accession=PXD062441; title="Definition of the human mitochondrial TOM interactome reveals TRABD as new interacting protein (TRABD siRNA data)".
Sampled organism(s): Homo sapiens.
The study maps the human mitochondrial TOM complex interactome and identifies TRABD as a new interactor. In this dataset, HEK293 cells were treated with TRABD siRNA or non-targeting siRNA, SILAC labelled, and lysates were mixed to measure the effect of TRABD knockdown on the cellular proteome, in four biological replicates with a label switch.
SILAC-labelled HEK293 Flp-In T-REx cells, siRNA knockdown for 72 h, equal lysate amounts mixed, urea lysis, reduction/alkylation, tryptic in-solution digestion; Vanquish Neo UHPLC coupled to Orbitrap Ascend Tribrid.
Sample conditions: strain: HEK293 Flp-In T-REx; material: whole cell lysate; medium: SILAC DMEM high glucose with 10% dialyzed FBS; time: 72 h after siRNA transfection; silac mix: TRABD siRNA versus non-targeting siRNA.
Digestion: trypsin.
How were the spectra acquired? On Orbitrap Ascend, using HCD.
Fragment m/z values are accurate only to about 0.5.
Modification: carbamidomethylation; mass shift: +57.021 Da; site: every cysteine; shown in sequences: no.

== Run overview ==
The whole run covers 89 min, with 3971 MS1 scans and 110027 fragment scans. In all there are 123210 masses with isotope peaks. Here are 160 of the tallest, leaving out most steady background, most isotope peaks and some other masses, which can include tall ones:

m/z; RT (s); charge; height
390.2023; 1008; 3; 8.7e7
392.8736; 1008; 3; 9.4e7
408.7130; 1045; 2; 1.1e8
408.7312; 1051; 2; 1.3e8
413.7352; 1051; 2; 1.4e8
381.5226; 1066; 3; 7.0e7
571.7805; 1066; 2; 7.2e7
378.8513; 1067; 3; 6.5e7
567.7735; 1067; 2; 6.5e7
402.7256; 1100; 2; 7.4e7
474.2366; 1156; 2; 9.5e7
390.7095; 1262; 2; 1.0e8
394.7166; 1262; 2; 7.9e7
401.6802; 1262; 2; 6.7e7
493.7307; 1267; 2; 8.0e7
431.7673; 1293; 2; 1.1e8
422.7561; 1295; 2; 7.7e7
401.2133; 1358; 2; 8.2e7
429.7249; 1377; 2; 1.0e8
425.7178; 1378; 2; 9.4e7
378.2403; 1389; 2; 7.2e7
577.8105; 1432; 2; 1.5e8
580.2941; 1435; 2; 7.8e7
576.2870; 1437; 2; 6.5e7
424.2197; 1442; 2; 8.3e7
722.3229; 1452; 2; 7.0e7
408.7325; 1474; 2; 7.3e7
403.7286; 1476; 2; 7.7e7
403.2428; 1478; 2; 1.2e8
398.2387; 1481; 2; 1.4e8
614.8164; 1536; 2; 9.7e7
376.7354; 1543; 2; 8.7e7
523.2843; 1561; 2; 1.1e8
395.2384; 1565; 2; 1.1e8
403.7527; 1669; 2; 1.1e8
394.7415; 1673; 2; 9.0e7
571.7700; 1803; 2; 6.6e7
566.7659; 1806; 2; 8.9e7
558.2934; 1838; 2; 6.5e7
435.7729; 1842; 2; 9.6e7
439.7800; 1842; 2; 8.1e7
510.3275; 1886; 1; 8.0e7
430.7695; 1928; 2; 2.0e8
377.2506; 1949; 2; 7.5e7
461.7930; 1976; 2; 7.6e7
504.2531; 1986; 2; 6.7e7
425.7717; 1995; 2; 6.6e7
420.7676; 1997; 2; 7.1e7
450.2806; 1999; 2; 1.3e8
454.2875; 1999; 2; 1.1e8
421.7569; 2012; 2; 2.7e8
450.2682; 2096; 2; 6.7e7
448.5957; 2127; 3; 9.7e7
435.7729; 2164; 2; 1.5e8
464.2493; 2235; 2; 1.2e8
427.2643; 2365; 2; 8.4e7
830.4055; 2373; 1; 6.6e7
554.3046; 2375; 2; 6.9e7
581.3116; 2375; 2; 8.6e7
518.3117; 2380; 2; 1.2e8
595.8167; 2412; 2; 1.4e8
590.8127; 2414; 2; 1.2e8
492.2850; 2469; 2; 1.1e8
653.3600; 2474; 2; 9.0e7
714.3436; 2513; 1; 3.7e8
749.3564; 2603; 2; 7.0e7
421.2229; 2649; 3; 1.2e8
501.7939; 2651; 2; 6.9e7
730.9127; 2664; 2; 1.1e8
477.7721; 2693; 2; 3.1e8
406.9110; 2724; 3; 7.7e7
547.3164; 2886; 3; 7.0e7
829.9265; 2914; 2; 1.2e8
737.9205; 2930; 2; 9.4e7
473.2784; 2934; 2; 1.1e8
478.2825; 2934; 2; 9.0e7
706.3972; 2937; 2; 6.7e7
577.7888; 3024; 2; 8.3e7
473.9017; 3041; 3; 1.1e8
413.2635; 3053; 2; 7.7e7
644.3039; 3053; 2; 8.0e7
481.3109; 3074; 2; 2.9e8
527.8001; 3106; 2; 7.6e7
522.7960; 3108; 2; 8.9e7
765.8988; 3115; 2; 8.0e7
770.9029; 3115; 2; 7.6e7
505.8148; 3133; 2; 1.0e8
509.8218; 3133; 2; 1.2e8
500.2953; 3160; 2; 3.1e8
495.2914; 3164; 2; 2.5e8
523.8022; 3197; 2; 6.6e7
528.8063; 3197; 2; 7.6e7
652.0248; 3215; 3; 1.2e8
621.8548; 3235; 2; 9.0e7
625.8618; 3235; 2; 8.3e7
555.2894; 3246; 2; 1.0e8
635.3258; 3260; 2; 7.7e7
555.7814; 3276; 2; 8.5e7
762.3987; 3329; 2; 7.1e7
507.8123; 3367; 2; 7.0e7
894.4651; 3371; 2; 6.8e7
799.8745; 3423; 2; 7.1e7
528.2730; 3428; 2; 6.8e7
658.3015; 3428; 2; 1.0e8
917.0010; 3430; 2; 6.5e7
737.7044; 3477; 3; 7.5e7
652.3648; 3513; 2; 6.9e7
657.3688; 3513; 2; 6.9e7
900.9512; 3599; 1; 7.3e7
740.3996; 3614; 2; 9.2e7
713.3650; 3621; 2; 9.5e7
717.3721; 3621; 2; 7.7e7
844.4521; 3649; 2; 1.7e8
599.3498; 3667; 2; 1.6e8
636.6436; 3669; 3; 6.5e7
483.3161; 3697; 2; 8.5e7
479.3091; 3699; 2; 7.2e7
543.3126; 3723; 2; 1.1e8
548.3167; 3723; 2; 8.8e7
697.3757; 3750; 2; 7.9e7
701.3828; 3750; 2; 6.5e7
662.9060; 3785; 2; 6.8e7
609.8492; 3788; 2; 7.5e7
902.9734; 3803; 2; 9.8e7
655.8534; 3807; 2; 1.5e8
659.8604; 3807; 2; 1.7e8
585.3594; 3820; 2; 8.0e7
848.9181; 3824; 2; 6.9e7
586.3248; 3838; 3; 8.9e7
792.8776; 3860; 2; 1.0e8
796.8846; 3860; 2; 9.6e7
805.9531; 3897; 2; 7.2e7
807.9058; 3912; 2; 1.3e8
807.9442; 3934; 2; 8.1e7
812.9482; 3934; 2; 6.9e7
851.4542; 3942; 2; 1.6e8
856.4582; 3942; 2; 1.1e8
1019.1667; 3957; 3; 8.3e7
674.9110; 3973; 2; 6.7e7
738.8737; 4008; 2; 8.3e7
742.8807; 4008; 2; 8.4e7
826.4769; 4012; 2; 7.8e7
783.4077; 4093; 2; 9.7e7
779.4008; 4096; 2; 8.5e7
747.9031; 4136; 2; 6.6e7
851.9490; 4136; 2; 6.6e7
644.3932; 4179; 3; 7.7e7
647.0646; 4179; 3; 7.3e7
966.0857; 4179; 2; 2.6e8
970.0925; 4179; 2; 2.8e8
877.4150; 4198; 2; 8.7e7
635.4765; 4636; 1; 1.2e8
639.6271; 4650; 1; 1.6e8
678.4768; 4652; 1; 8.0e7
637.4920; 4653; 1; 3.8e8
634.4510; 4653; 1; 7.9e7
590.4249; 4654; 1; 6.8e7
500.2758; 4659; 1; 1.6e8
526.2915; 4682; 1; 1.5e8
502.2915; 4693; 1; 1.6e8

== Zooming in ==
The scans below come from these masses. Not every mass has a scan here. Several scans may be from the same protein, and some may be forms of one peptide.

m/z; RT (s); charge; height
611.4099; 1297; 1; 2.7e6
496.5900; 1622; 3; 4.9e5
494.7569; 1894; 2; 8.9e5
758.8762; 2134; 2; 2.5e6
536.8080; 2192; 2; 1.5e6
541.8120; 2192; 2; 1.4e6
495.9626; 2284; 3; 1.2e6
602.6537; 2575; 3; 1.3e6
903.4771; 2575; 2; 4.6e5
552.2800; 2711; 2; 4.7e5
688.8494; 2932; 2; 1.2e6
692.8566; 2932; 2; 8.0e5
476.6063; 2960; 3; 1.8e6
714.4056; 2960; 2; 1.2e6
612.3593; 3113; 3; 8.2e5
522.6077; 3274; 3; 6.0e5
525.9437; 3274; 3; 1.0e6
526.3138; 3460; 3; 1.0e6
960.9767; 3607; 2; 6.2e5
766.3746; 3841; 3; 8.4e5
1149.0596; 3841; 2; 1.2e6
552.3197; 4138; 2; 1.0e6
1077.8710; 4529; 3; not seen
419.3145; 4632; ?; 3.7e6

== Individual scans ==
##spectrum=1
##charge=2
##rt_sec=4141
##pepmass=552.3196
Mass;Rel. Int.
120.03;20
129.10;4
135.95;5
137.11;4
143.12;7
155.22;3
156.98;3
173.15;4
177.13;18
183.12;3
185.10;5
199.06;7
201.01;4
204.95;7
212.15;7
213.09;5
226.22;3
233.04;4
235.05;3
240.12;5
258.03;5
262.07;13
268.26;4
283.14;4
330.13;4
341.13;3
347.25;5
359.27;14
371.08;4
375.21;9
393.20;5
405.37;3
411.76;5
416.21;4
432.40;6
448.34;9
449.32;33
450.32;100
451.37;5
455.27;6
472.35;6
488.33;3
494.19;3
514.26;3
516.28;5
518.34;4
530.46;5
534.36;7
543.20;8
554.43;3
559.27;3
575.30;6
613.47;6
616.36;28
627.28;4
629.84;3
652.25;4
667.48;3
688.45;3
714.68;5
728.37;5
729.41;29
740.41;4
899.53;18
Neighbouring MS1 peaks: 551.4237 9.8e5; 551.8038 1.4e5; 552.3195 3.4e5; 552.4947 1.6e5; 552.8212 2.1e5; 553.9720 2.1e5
Interpretation: GFGLLGSIFGK(+8.01)
Chance of being right: 0.99
Annotation: 450.32 = y9++; 729.41 = y7; 616.36 = y6; 120.03 = Imm-F; 899.53 = y9; 177.13 = a2; 359.27 = y3; 262.07 = b3; 375.21 = b4; 212.15 = y2; 455.27 = y4-NH3; 472.35 = y4; 347.25 = a4; 488.33 = b5; 559.27 = y5; 155.22 = y1

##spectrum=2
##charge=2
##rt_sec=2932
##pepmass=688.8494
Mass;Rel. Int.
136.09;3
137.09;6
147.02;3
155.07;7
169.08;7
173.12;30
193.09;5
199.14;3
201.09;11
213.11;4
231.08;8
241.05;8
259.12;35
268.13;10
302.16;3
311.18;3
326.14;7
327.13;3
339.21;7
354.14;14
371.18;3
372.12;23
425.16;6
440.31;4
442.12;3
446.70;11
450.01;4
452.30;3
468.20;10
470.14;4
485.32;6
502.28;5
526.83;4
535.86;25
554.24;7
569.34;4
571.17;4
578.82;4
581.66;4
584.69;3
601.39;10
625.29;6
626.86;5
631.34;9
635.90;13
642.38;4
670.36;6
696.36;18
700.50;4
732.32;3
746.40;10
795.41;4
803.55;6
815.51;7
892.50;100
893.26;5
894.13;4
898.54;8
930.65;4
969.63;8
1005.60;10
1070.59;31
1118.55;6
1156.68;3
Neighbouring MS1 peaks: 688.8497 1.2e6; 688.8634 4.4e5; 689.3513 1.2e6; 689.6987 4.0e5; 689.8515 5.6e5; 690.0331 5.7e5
Interpretation: EEIIPVAAEYDK
Chance of being right: 0.99
Annotation: 892.50 = y8; 259.12 = b2; 372.12 = b3; 696.36 = y6; 354.14 = b3-H2O; 446.70 = y8++; 1005.60 = y9; 241.05 = b2-H2O; 231.08 = a2; 554.24 = y4; 625.29 = y5; 425.16 = y3; 485.32 = b4; 1118.55 = y10; 795.41 = y7; 136.09 = Imm-Y; 147.02 = y1

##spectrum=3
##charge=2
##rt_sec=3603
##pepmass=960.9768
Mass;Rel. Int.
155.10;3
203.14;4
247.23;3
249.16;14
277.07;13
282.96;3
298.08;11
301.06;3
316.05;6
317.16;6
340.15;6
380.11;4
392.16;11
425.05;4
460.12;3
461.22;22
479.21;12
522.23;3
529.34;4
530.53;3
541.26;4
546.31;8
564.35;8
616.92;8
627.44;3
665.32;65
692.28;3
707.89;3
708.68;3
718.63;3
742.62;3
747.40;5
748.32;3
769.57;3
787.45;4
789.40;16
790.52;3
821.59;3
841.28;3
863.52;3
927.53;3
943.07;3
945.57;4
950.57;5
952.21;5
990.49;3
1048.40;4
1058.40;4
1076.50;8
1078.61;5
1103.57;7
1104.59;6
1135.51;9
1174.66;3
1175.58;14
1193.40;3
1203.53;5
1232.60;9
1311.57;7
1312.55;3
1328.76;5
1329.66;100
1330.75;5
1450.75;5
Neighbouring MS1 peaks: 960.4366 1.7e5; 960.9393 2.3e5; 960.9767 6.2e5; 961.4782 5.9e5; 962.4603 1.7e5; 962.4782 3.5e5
Interpretation: YLDSIPPGQYMDSSLVK(+8.01)
Chance of being right: 0.99
Annotation: 1329.66 = y12; 665.32 = y12++; 461.22 = b4-H2O; 249.16 = a2; 277.07 = b2; 479.21 = b4; 392.16 = b3; 1135.51 = y10; 1232.60 = y11; 564.35 = a5; 616.92 = y11++; 1311.57 = y12-H2O; 950.57 = y8; 1078.61 = y9; 1450.75 = b13-NH3; 1330.75 = y12 iso1; 541.26 = y5; 787.45 = y7; 155.10 = y1

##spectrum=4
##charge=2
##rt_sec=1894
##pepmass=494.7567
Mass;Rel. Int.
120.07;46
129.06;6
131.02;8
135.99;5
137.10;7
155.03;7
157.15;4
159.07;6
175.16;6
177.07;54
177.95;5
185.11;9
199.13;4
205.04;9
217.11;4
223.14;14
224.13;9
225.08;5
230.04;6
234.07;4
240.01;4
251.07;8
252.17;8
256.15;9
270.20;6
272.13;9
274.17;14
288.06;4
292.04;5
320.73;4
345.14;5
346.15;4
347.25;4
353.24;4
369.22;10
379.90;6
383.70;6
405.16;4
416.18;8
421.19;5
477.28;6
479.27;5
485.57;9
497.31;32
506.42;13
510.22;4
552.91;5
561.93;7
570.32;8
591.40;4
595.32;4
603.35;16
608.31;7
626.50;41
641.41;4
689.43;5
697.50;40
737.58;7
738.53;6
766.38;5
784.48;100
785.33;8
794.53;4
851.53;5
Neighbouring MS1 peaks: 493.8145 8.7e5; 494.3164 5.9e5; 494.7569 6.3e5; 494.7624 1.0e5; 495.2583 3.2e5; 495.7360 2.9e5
Interpretation: GFSAEQIAR(+10.01)
Chance of being right: 0.99
Annotation: 784.48 = y7; 177.07 = a2; 120.07 = Imm-F; 626.50 = y5; 697.50 = y6; 497.31 = y4; 274.17 = b3-H2O; 369.22 = y3; 205.04 = b2; 185.11 = y1; 256.15 = y2; 485.57 = p-H2O++; 785.33 = y7 iso1; 608.31 = y5-H2O; 766.38 = y7-H2O; 479.27 = y4-H2O; 292.04 = b3; 345.14 = b4-H2O

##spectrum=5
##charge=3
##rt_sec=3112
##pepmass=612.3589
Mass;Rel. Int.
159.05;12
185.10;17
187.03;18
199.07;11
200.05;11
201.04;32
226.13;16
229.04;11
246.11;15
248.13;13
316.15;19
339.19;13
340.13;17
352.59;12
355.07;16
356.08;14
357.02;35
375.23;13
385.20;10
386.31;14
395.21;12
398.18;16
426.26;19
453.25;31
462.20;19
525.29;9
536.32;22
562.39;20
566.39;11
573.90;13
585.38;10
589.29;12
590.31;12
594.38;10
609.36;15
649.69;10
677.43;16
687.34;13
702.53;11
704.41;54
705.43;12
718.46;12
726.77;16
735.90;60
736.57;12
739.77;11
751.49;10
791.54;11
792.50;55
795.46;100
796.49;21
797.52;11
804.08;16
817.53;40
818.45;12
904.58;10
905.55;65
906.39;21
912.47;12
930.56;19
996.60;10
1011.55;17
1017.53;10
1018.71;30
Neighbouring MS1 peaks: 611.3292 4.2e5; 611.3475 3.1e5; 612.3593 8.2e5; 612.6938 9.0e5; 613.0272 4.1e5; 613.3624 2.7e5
Interpretation: DLK(+8.01)PQNLLIDDK(+8.01)GTIK(+8.01)
Chance of being right: 0.99
Annotation: 905.55 = y8; 735.90 = y13++; 792.50 = y7; 704.41 = b6; 817.53 = b7; 201.04 = a2; 453.25 = y8++; 1018.71 = y9; 906.39 = y8 iso1; 562.39 = y5; 426.26 = y4; 930.56 = b8; 462.20 = b4; 804.08 = y14++; 677.43 = y6; 339.19 = y6++; 687.34 = b6-NH3 or y12++; 590.31 = b5; 818.45 = b7 iso1; 566.39 = y10++; 229.04 = b2

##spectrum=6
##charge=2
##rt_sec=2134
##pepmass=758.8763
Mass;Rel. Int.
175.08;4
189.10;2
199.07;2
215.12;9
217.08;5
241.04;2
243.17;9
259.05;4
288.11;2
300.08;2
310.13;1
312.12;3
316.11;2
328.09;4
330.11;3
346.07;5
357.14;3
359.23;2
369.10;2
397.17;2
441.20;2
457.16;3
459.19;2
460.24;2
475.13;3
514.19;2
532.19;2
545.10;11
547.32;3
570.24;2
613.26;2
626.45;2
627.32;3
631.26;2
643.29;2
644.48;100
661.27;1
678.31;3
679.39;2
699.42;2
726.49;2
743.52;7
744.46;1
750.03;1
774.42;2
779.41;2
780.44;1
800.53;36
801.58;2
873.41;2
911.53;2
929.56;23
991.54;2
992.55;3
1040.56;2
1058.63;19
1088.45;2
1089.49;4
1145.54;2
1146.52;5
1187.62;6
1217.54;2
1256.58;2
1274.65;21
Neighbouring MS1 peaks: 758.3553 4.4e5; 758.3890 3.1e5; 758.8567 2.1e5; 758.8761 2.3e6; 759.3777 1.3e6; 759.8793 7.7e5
Interpretation: LESEEEGVPSTAIR
Chance of being right: 0.99
Annotation: 644.48 = y6; 800.53 = y8; 929.56 = y9; 1274.65 = y12; 1058.63 = y10; 215.12 = a2; 243.17 = b2; 743.52 = y7; 1187.62 = y11; 175.08 = y1; 627.32 = y6-NH3; 330.11 = b3; 312.12 = b3-H2O; 547.32 = y5; 626.45 = y6-H2O; 774.42 = b7; 441.20 = b4-H2O; 1040.56 = y10-H2O; 873.41 = b8; 359.23 = y3; 801.58 = y8 iso1; 744.46 = y7 iso1

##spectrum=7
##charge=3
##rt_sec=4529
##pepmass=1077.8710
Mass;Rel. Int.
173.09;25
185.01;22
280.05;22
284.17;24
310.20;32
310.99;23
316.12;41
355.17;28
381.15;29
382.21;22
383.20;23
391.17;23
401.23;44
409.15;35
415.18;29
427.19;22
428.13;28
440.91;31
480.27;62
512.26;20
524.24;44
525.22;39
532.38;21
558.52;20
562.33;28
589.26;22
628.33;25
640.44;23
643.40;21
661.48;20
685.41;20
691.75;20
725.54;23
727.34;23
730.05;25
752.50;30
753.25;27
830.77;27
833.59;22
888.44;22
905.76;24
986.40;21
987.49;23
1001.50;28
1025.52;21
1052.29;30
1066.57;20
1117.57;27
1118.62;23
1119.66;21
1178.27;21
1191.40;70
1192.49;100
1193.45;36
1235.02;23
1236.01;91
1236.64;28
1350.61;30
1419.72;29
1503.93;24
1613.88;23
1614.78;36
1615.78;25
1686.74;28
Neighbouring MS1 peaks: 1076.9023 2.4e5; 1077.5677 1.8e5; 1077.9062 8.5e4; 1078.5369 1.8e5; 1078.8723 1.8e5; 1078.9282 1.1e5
Interpretation: AFAGDIANQLATDAVQILGGNGFNTEYPVEK(+8.01)
Chance of being right: 0.90
Annotation: 1191.40 = y10; 480.27 = y4; 1419.72 = y13; 1001.50 = b10; 1236.64 = y23++; 1117.57 = y9-NH3; 628.33 = b7-H2O; 730.05 = b15++; 284.17 = y2; 1118.62 = y9-NH3 iso1; 383.20 = y3; 987.49 = y8; 888.44 = b9; 643.40 = y5

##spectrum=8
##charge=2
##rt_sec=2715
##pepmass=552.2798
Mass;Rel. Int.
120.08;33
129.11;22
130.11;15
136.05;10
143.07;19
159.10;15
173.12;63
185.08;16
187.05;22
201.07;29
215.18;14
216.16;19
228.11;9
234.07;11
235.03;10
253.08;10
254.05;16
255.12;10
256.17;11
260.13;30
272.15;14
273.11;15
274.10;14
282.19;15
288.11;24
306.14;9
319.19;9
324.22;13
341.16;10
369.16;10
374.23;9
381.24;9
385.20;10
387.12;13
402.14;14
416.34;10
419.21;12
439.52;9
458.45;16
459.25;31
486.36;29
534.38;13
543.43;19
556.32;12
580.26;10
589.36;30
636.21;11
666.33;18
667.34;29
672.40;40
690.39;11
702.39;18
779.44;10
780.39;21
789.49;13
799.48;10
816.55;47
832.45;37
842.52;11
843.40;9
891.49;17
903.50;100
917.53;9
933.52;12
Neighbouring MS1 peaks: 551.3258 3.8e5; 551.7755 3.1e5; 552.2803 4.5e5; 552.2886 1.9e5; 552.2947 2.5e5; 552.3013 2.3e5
Interpretation: SIACWTLSR(+10.01)
Chance of being right: 0.99
Annotation: 903.50 = y7; 173.12 = a2; 672.40 = y5; 832.45 = y6; 201.07 = b2; 486.36 = y4; 543.43 = p-H2O++; 185.08 = y1; 159.10 = Imm-W; 272.15 = y2 or b3; 385.20 = y3

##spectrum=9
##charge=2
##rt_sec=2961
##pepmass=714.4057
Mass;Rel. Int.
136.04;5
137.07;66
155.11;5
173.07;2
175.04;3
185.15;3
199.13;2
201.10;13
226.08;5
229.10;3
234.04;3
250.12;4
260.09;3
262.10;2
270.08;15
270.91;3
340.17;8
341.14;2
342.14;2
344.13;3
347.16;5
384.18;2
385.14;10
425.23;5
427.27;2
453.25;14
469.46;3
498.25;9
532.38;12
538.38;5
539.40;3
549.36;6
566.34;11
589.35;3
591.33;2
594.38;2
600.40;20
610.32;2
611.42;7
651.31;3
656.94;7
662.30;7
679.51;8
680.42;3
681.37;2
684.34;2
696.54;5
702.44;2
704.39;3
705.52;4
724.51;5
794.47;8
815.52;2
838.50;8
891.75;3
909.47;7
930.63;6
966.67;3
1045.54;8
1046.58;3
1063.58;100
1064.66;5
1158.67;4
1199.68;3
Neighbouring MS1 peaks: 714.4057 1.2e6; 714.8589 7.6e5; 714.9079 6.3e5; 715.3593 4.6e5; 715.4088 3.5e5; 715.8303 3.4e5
Relative to scan 5, this peptide measures about 407.26 Da lighter. The peaks in common include that scan's b2, b6 and b8. Moved by the same mass: scan 5's y5 to 155.11 (y1 here), y6 to 270.08 (y2 here), y7 to 385.14 (y3 here), y8 to 498.25 (y4 here), y9 to 611.42 (y5 here).
Interpretation: DLK(+8.01)PQNLLIDDK(+8.01)
Chance of being right: 0.99
Annotation: 1063.58 = y9; 137.07 = y1-H2O; 600.40 = y10++; 270.08 = y2; 201.10 = a2; 532.38 = y9++; 385.14 = y3; 498.25 = y4; 838.50 = y7; 1045.54 = y9-H2O; 656.94 = y11++; 611.42 = y5; 930.63 = b8; 155.11 = y1; 1064.66 = y9 iso1; 724.51 = y6; 347.16 = b3-H2O; 705.52 = p-H2O++; 1158.67 = b10; 1199.68 = y10; 229.10 = b2; 966.67 = y8; 704.39 = b6; 594.38 = y5-NH3

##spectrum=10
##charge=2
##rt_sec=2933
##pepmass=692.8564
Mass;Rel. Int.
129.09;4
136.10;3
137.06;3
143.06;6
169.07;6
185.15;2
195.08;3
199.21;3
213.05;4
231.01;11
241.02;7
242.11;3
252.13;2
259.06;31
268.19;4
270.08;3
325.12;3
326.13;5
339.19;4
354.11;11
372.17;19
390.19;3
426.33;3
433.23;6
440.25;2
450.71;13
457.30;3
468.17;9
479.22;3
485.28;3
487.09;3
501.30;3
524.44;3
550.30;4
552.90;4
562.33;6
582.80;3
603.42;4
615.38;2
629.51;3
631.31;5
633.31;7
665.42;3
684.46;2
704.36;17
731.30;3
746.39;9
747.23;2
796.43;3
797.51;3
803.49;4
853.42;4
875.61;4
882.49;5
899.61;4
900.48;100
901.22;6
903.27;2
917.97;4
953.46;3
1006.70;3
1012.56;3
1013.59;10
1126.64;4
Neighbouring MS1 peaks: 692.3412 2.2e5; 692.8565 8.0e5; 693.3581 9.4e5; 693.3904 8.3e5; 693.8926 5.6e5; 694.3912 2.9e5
Compared with scan 2, this peptide measures about 8.01 Da heavier. The peaks in common include scan 2's b2, b3 and b4. Shifted by that mass: that scan's y3 to 433.23, y4 to 562.33, y5 to 633.31, y6 to 704.36, y7 to 803.49.
Interpretation: EEIIPVAAEYDK(+8.01)
Chance of being right: 0.99
Annotation: 900.48 = y8; 259.06 = b2; 372.17 = b3; 704.36 = y6; 450.71 = y8++; 231.01 = a2; 354.11 = b3-H2O; 1013.59 = y9; 468.17 = b4-NH3; 241.02 = b2-H2O; 633.31 = y5; 562.33 = y4; 433.23 = y3; 882.49 = y8-H2O; 803.49 = y7; 1126.64 = y10; 457.30 = a4; 485.28 = b4; 270.08 = y2; 136.10 = Imm-Y; 252.13 = y2-H2O; 615.38 = y5-H2O

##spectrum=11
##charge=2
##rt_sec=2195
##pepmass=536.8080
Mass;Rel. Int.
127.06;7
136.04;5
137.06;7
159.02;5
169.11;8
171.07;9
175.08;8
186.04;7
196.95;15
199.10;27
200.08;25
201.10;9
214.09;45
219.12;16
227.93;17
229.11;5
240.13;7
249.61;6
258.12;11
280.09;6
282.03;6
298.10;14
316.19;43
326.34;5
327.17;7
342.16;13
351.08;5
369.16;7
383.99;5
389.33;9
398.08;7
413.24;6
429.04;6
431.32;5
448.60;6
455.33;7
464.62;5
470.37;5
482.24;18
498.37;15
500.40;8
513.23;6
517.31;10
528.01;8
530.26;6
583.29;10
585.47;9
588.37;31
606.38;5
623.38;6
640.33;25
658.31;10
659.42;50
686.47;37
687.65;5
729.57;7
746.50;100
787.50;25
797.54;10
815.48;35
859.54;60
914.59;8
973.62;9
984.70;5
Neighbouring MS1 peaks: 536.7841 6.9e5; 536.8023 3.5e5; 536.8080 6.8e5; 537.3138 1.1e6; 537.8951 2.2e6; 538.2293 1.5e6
Interpretation: VNLSAAQTLR
Chance of being right: 0.99
Annotation: 746.50 = y7; 859.54 = y8; 659.42 = y6; 214.09 = b2; 588.37 = y5; 517.31 = y4; 973.62 = y9; 389.33 = y3; 175.08 = y1; 528.01 = p-H2O++; 500.40 = y4-NH3; 327.17 = b3

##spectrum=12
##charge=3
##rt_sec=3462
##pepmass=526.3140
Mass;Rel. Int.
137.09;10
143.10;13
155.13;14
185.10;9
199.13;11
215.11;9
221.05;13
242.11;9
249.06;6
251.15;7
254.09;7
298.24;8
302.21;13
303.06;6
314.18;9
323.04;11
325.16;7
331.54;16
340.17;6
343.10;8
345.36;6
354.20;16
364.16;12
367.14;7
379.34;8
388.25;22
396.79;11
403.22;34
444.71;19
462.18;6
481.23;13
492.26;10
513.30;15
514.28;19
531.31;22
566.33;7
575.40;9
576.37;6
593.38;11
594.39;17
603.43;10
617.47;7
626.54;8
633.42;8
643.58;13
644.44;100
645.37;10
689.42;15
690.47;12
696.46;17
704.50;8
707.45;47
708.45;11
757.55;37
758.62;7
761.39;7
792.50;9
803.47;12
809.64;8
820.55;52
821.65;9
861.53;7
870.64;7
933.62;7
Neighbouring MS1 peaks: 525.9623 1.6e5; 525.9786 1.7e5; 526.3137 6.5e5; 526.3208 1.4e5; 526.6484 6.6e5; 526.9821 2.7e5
Interpretation: LIHQTNLILQTFK(+8.01)
Chance of being right: 0.99
Annotation: 644.44 = y5; 820.55 = b7; 707.45 = b6; 757.55 = y6; 403.22 = y3; 531.31 = y4; 514.28 = y4-NH3; 354.20 = b6++; 689.42 = b6-H2O; 513.30 = y4-H2O; 155.13 = y1; 302.21 = y2; 803.47 = b7-NH3; 364.16 = b3; 708.45 = b6 iso1; 593.38 = b5; 199.13 = a2; 645.37 = y5 iso1; 492.26 = b4; 137.09 = y1-H2O; 575.40 = b5-H2O; 821.65 = b7 iso1; 379.34 = y6++; 933.62 = b8; 758.62 = y6 iso1; 870.64 = y7; 345.36 = b6-H2O++

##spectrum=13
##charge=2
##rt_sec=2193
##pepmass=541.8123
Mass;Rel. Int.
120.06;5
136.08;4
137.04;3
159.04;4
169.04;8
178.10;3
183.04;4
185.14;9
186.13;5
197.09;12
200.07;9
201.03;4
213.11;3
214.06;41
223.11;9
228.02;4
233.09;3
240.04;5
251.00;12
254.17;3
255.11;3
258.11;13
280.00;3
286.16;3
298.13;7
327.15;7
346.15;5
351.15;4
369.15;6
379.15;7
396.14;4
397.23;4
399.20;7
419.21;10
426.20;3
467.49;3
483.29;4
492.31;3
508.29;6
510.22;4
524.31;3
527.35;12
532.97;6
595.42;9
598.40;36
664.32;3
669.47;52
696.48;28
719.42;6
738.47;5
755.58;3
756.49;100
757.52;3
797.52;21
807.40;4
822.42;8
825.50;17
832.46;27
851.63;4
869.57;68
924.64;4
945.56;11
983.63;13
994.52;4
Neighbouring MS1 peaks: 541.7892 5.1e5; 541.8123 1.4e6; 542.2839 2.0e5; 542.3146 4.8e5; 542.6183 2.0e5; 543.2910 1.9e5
Against scan 11, the neutral mass is about 10.01 Da heavier. The peaks in common include that scan's b2 and b3. Moved by the same mass: scan 11's y1 to 185.14, y3 to 399.20, y4 to 527.35, y5 to 598.40, y6 to 669.47.
Interpretation: VNLSAAQTLR(+10.01)
Chance of being right: 0.99
Annotation: 756.49 = y7; 869.57 = y8; 669.47 = y6; 214.06 = b2; 598.40 = y5; 983.63 = y9; 527.35 = y4; 197.09 = b2-NH3; 185.14 = y1; 298.13 = y2; 399.20 = y3; 327.15 = b3; 532.97 = p-H2O++; 738.47 = y7-H2O; 397.23 = b4-NH3; 510.22 = y4-NH3; 851.63 = y8-H2O; 492.31 = y9++

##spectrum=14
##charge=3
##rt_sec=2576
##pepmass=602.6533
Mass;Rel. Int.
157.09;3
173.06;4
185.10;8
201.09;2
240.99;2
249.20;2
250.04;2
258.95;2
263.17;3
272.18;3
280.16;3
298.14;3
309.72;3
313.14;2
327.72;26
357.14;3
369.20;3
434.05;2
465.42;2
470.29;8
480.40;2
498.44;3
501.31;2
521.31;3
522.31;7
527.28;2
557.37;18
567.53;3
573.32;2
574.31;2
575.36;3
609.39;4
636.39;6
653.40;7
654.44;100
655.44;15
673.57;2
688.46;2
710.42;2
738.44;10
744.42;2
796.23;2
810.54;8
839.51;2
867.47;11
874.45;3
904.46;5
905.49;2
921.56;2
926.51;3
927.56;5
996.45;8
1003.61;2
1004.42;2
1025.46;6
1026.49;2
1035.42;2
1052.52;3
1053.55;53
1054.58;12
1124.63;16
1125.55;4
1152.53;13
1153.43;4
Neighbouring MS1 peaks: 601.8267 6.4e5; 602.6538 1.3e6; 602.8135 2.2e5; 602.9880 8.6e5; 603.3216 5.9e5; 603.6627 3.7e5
Interpretation: IR(+10.01)LESEEEGVPSTAIR(+10.01)
Chance of being right: 0.99
Annotation: 654.44 = y6; 1053.55 = b9; 327.72 = y6++; 557.37 = y5; 1124.63 = a10; 655.44 = y6 iso1; 1152.53 = b10; 1054.58 = b9 iso1; 867.47 = b7; 738.44 = b6; 996.45 = b8; 810.54 = y8; 522.31 = b4; 636.39 = y6-H2O; 1153.43 = b10 iso1; 609.39 = b5; 298.14 = y2; 263.17 = b2-NH3; 369.20 = y3; 527.28 = b9++; 921.56 = y9-H2O

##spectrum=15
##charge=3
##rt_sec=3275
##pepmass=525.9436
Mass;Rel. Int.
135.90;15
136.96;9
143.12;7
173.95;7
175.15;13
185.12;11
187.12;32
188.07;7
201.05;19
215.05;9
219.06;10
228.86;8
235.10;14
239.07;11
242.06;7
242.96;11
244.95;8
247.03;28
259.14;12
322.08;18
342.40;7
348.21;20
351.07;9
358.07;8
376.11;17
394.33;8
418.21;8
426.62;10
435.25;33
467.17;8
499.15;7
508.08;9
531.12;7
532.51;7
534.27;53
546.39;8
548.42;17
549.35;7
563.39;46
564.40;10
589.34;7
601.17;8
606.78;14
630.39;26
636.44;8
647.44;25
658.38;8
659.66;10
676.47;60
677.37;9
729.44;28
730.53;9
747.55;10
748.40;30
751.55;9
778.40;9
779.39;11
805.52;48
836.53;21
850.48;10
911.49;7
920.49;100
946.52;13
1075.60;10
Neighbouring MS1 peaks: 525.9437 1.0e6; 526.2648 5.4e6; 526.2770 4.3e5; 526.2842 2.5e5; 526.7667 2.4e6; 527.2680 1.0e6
Interpretation: VYTHEVVTLWYR(+10.01)
Chance of being right: 0.99
Annotation: 534.27 = y3; 748.40 = y5; 729.44 = b6; 630.39 = b5 or y4-NH3; 647.44 = y4; 348.21 = y2; 606.78 = y9++; 235.10 = a2; 946.52 = y7; 185.12 = y1; 1075.60 = y8; 730.53 = b6 iso1; 911.49 = b8-H2O

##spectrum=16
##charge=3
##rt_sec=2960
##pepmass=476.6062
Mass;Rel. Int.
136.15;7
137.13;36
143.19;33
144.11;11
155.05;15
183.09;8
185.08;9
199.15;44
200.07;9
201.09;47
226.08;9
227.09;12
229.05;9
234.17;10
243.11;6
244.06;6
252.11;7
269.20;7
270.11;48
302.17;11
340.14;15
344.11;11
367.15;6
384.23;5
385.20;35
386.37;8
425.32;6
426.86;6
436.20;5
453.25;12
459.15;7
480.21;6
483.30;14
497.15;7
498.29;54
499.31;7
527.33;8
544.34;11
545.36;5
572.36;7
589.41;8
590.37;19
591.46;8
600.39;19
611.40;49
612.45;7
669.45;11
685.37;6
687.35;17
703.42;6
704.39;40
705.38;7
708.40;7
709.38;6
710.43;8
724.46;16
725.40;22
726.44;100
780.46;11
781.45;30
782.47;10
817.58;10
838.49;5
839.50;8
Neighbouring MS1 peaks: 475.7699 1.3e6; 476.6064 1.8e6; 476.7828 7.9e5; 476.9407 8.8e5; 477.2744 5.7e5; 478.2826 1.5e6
Same neutral mass as scan 9, in a different charge state and at about the same time. Shared peaks include scan 9's y1, y2, y3, y4, y5, y6, y7 and y10++.
Interpretation: DLK(+8.01)PQNLLIDDK(+8.01)
Chance of being right: 0.99
Annotation: 498.29 = y4; 611.40 = y5; 270.11 = y2; 201.09 = a2; 704.39 = b6; 137.13 = y1-H2O; 385.20 = y3; 600.39 = y10++; 590.37 = b5; 687.35 = b6-NH3; 724.46 = y6; 155.05 = y1; 817.58 = b7; 229.05 = b2; 386.37 = y3 iso1; 183.09 = b3++; 591.46 = b5 iso1; 572.36 = b5-H2O; 252.11 = y2-H2O; 499.31 = y4 iso1; 612.45 = y5 iso1; 705.38 = b6 iso1; 480.21 = y4-H2O; 367.15 = y3-H2O; 838.49 = y7

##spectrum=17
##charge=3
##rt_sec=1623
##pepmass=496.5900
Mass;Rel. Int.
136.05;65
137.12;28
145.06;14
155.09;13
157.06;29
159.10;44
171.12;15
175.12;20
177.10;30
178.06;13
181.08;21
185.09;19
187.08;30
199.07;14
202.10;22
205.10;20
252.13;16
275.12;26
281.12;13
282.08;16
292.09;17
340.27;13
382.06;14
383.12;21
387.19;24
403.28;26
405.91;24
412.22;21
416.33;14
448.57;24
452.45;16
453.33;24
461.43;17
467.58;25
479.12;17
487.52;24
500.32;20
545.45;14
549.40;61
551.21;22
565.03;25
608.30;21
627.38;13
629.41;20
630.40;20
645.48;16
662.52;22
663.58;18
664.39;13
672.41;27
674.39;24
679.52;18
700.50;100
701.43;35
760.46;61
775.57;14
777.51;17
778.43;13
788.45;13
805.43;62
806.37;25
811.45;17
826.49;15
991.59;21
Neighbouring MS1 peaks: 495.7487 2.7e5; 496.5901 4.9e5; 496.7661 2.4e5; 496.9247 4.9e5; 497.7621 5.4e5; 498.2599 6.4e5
Interpretation: SGGASHSELIHNLR(+10.01)
Chance of being right: 0.99
Annotation: 549.40 = y4; 672.41 = y12++; 565.03 = y9++; 662.52 = y5; 202.10 = b3; 991.59 = y8; 608.30 = y10++; 412.22 = y3; 185.09 = y1; 479.12 = b6-H2O; 826.49 = b9; 145.06 = b2; 775.57 = y6

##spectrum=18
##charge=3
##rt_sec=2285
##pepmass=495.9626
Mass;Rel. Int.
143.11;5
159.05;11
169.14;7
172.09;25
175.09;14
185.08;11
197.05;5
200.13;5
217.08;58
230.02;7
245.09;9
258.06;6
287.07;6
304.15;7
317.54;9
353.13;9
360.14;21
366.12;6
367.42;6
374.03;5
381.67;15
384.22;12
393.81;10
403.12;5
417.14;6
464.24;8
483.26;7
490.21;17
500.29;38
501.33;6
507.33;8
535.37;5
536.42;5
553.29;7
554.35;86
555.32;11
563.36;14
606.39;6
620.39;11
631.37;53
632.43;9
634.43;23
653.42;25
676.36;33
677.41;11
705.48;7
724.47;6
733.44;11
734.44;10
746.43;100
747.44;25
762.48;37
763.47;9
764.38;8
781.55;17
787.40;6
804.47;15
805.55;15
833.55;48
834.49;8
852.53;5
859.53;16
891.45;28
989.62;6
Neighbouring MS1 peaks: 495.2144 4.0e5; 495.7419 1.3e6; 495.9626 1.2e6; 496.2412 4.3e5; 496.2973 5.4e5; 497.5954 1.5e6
Interpretation: TR(+10.01)PVVAAGAVGLAQR(+10.01)
Chance of being right: 0.99
Annotation: 554.35 = y5; 833.55 = b9; 762.48 = b8; 653.42 = y6; 634.43 = b6; 490.21 = p-H2O+++; 781.55 = y8; 381.67 = b8++; 563.36 = b5; 384.22 = y3; 555.32 = y5 iso1; 185.08 = y1; 763.47 = b8 iso1; 353.13 = b7++; 464.24 = b4; 834.49 = b9 iso1; 705.48 = b7; 989.62 = b11; 724.47 = y7; 606.39 = a6; 852.53 = y9; 535.37 = a5

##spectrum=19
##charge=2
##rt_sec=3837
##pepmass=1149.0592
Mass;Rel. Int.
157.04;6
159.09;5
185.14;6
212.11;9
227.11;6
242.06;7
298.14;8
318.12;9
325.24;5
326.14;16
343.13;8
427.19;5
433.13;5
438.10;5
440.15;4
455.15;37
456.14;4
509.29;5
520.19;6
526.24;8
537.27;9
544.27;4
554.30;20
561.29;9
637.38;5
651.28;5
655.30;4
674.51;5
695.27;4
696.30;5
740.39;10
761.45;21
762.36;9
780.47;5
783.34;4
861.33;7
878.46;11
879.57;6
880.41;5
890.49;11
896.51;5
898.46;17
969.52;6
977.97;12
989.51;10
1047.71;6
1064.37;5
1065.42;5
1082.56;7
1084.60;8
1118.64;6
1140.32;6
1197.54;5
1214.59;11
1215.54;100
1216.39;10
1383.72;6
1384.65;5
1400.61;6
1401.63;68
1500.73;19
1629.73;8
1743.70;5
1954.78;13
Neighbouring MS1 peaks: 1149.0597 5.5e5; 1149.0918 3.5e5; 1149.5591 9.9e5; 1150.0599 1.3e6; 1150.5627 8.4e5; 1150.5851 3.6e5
Interpretation: ALGTPNNEVWPEVESLQDYK(+8.01)
Chance of being right: 0.99
Annotation: 1215.54 = y10; 1401.63 = y11; 761.45 = y6; 554.30 = b6; 1500.73 = y12; 326.14 = b4-NH3; 1954.78 = y16; 977.97 = y16++; 890.49 = y7; 878.46 = b9-H2O; 1216.39 = y10 iso1; 989.51 = y8; 318.12 = y2; 762.36 = y6 iso1; 561.29 = y4; 537.27 = b6-NH3; 343.13 = b4; 1629.73 = y13; 526.24 = a6; 242.06 = b3; 1082.56 = b10; 157.04 = a2; 185.14 = b2; 1118.64 = y9; 1383.72 = y11-H2O; 879.57 = b9-H2O iso1; 1197.54 = y10-H2O; 780.47 = b8-NH3; 1065.42 = b10-NH3; 1064.37 = b10-H2O; 1743.70 = y14; 159.09 = Imm-W; 325.24 = b4-H2O; 896.51 = b9; 433.13 = y3; 674.51 = y5; 651.28 = b7-NH3; 544.27 = y4-NH3; 440.15 = b5

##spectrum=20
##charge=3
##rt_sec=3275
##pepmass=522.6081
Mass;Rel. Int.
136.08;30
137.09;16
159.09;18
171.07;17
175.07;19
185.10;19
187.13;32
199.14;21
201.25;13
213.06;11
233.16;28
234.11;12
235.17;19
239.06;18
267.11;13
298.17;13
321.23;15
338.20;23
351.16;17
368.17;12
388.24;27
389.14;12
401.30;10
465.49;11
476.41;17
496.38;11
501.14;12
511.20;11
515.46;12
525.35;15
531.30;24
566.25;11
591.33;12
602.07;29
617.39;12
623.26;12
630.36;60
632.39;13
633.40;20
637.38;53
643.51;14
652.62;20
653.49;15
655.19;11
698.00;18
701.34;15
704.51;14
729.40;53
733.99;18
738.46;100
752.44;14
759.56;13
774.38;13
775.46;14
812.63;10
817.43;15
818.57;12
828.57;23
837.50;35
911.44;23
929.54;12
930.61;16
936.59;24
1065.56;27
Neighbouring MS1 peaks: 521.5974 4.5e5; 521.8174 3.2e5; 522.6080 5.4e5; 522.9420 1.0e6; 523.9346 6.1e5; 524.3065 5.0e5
Relative to scan 15, the neutral mass is about 10.01 Da lighter. Recurring here: scan 15's b6. Moved by the same mass: that scan's y1 to 175.07, y2 to 338.20, y4 to 637.38, y5 to 738.46, y7 to 936.59.
Interpretation: VYTHEVVTLWYR
Chance of being right: 0.99
Annotation: 738.46 = y5; 630.36 = b5; 637.38 = y4; 729.40 = b6; 837.50 = y6; 136.08 = Imm-Y; 602.07 = y9++; 1065.56 = y8; 936.59 = y7; 338.20 = y2; 652.62 = y10++; 175.07 = y1; 235.17 = a2; 733.99 = y11++; 159.09 = Imm-W; 321.23 = y2-NH3; 929.54 = b8; 465.49 = b8++

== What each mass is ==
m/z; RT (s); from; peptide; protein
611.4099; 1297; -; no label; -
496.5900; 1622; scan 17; SGGASHSELIHNLR(+10.01); PCMT1
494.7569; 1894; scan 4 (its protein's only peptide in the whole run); GFSAEQIAR(+10.01); MAGT1 (rests on one peptide)
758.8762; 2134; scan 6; LESEEEGVPSTAIR; CDK1
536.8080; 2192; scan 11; VNLSAAQTLR; PDCD10
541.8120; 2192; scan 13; VNLSAAQTLR(+10.01); PDCD10
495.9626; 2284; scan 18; TR(+10.01)PVVAAGAVGLAQR(+10.01); ACADM
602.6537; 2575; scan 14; IR(+10.01)LESEEEGVPSTAIR(+10.01); CDK1
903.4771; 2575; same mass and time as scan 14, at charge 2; IR(+10.01)LESEEEGVPSTAIR(+10.01); CDK1
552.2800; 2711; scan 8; SIACWTLSR(+10.01); TNPO2
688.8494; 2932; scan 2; EEIIPVAAEYDK; ACADM
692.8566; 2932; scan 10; EEIIPVAAEYDK(+8.01); ACADM
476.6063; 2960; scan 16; DLK(+8.01)PQNLLIDDK(+8.01); CDK1
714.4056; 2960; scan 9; DLK(+8.01)PQNLLIDDK(+8.01); CDK1
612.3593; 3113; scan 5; DLK(+8.01)PQNLLIDDK(+8.01)GTIK(+8.01); CDK1
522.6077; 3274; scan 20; VYTHEVVTLWYR; CDK1
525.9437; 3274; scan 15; VYTHEVVTLWYR(+10.01); CDK1
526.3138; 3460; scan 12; LIHQTNLILQTFK(+8.01); PDCD10
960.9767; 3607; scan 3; YLDSIPPGQYMDSSLVK(+8.01); CDK1
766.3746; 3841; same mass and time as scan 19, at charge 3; ALGTPNNEVWPEVESLQDYK(+8.01); CDK1
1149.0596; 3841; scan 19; ALGTPNNEVWPEVESLQDYK(+8.01); CDK1
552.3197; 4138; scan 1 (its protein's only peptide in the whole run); GFGLLGSIFGK(+8.01); VKORC1L1 (rests on one peptide)
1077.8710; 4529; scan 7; AFAGDIANQLATDAVQILGGNGFNTEYPVEK(+8.01); ACADM
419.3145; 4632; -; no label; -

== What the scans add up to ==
- Scans 2, 7, 10 and 18: 3 peptides of Medium-chain specific acyl-CoA dehydrogenase, mitochondrial (ACADM, P11310). These scans cover residues 58-69, 280-294 and 359-389 of its 421 residues.
- Scans 3, 5, 6, 9, 14, 15, 16, 19 and 20: 7 peptides of Cyclin-dependent kinase 1 (CDK1, P06493). These scans cover residues 35-50, 90-106, 128-143, 159-170 and 219-238 of its 297 residues.
- Scans 11, 12 and 13: 2 peptides of Programmed cell death protein 10 (PDCD10, Q9BUL8). These scans cover residues 36-45 and 197-209 of its 212 residues.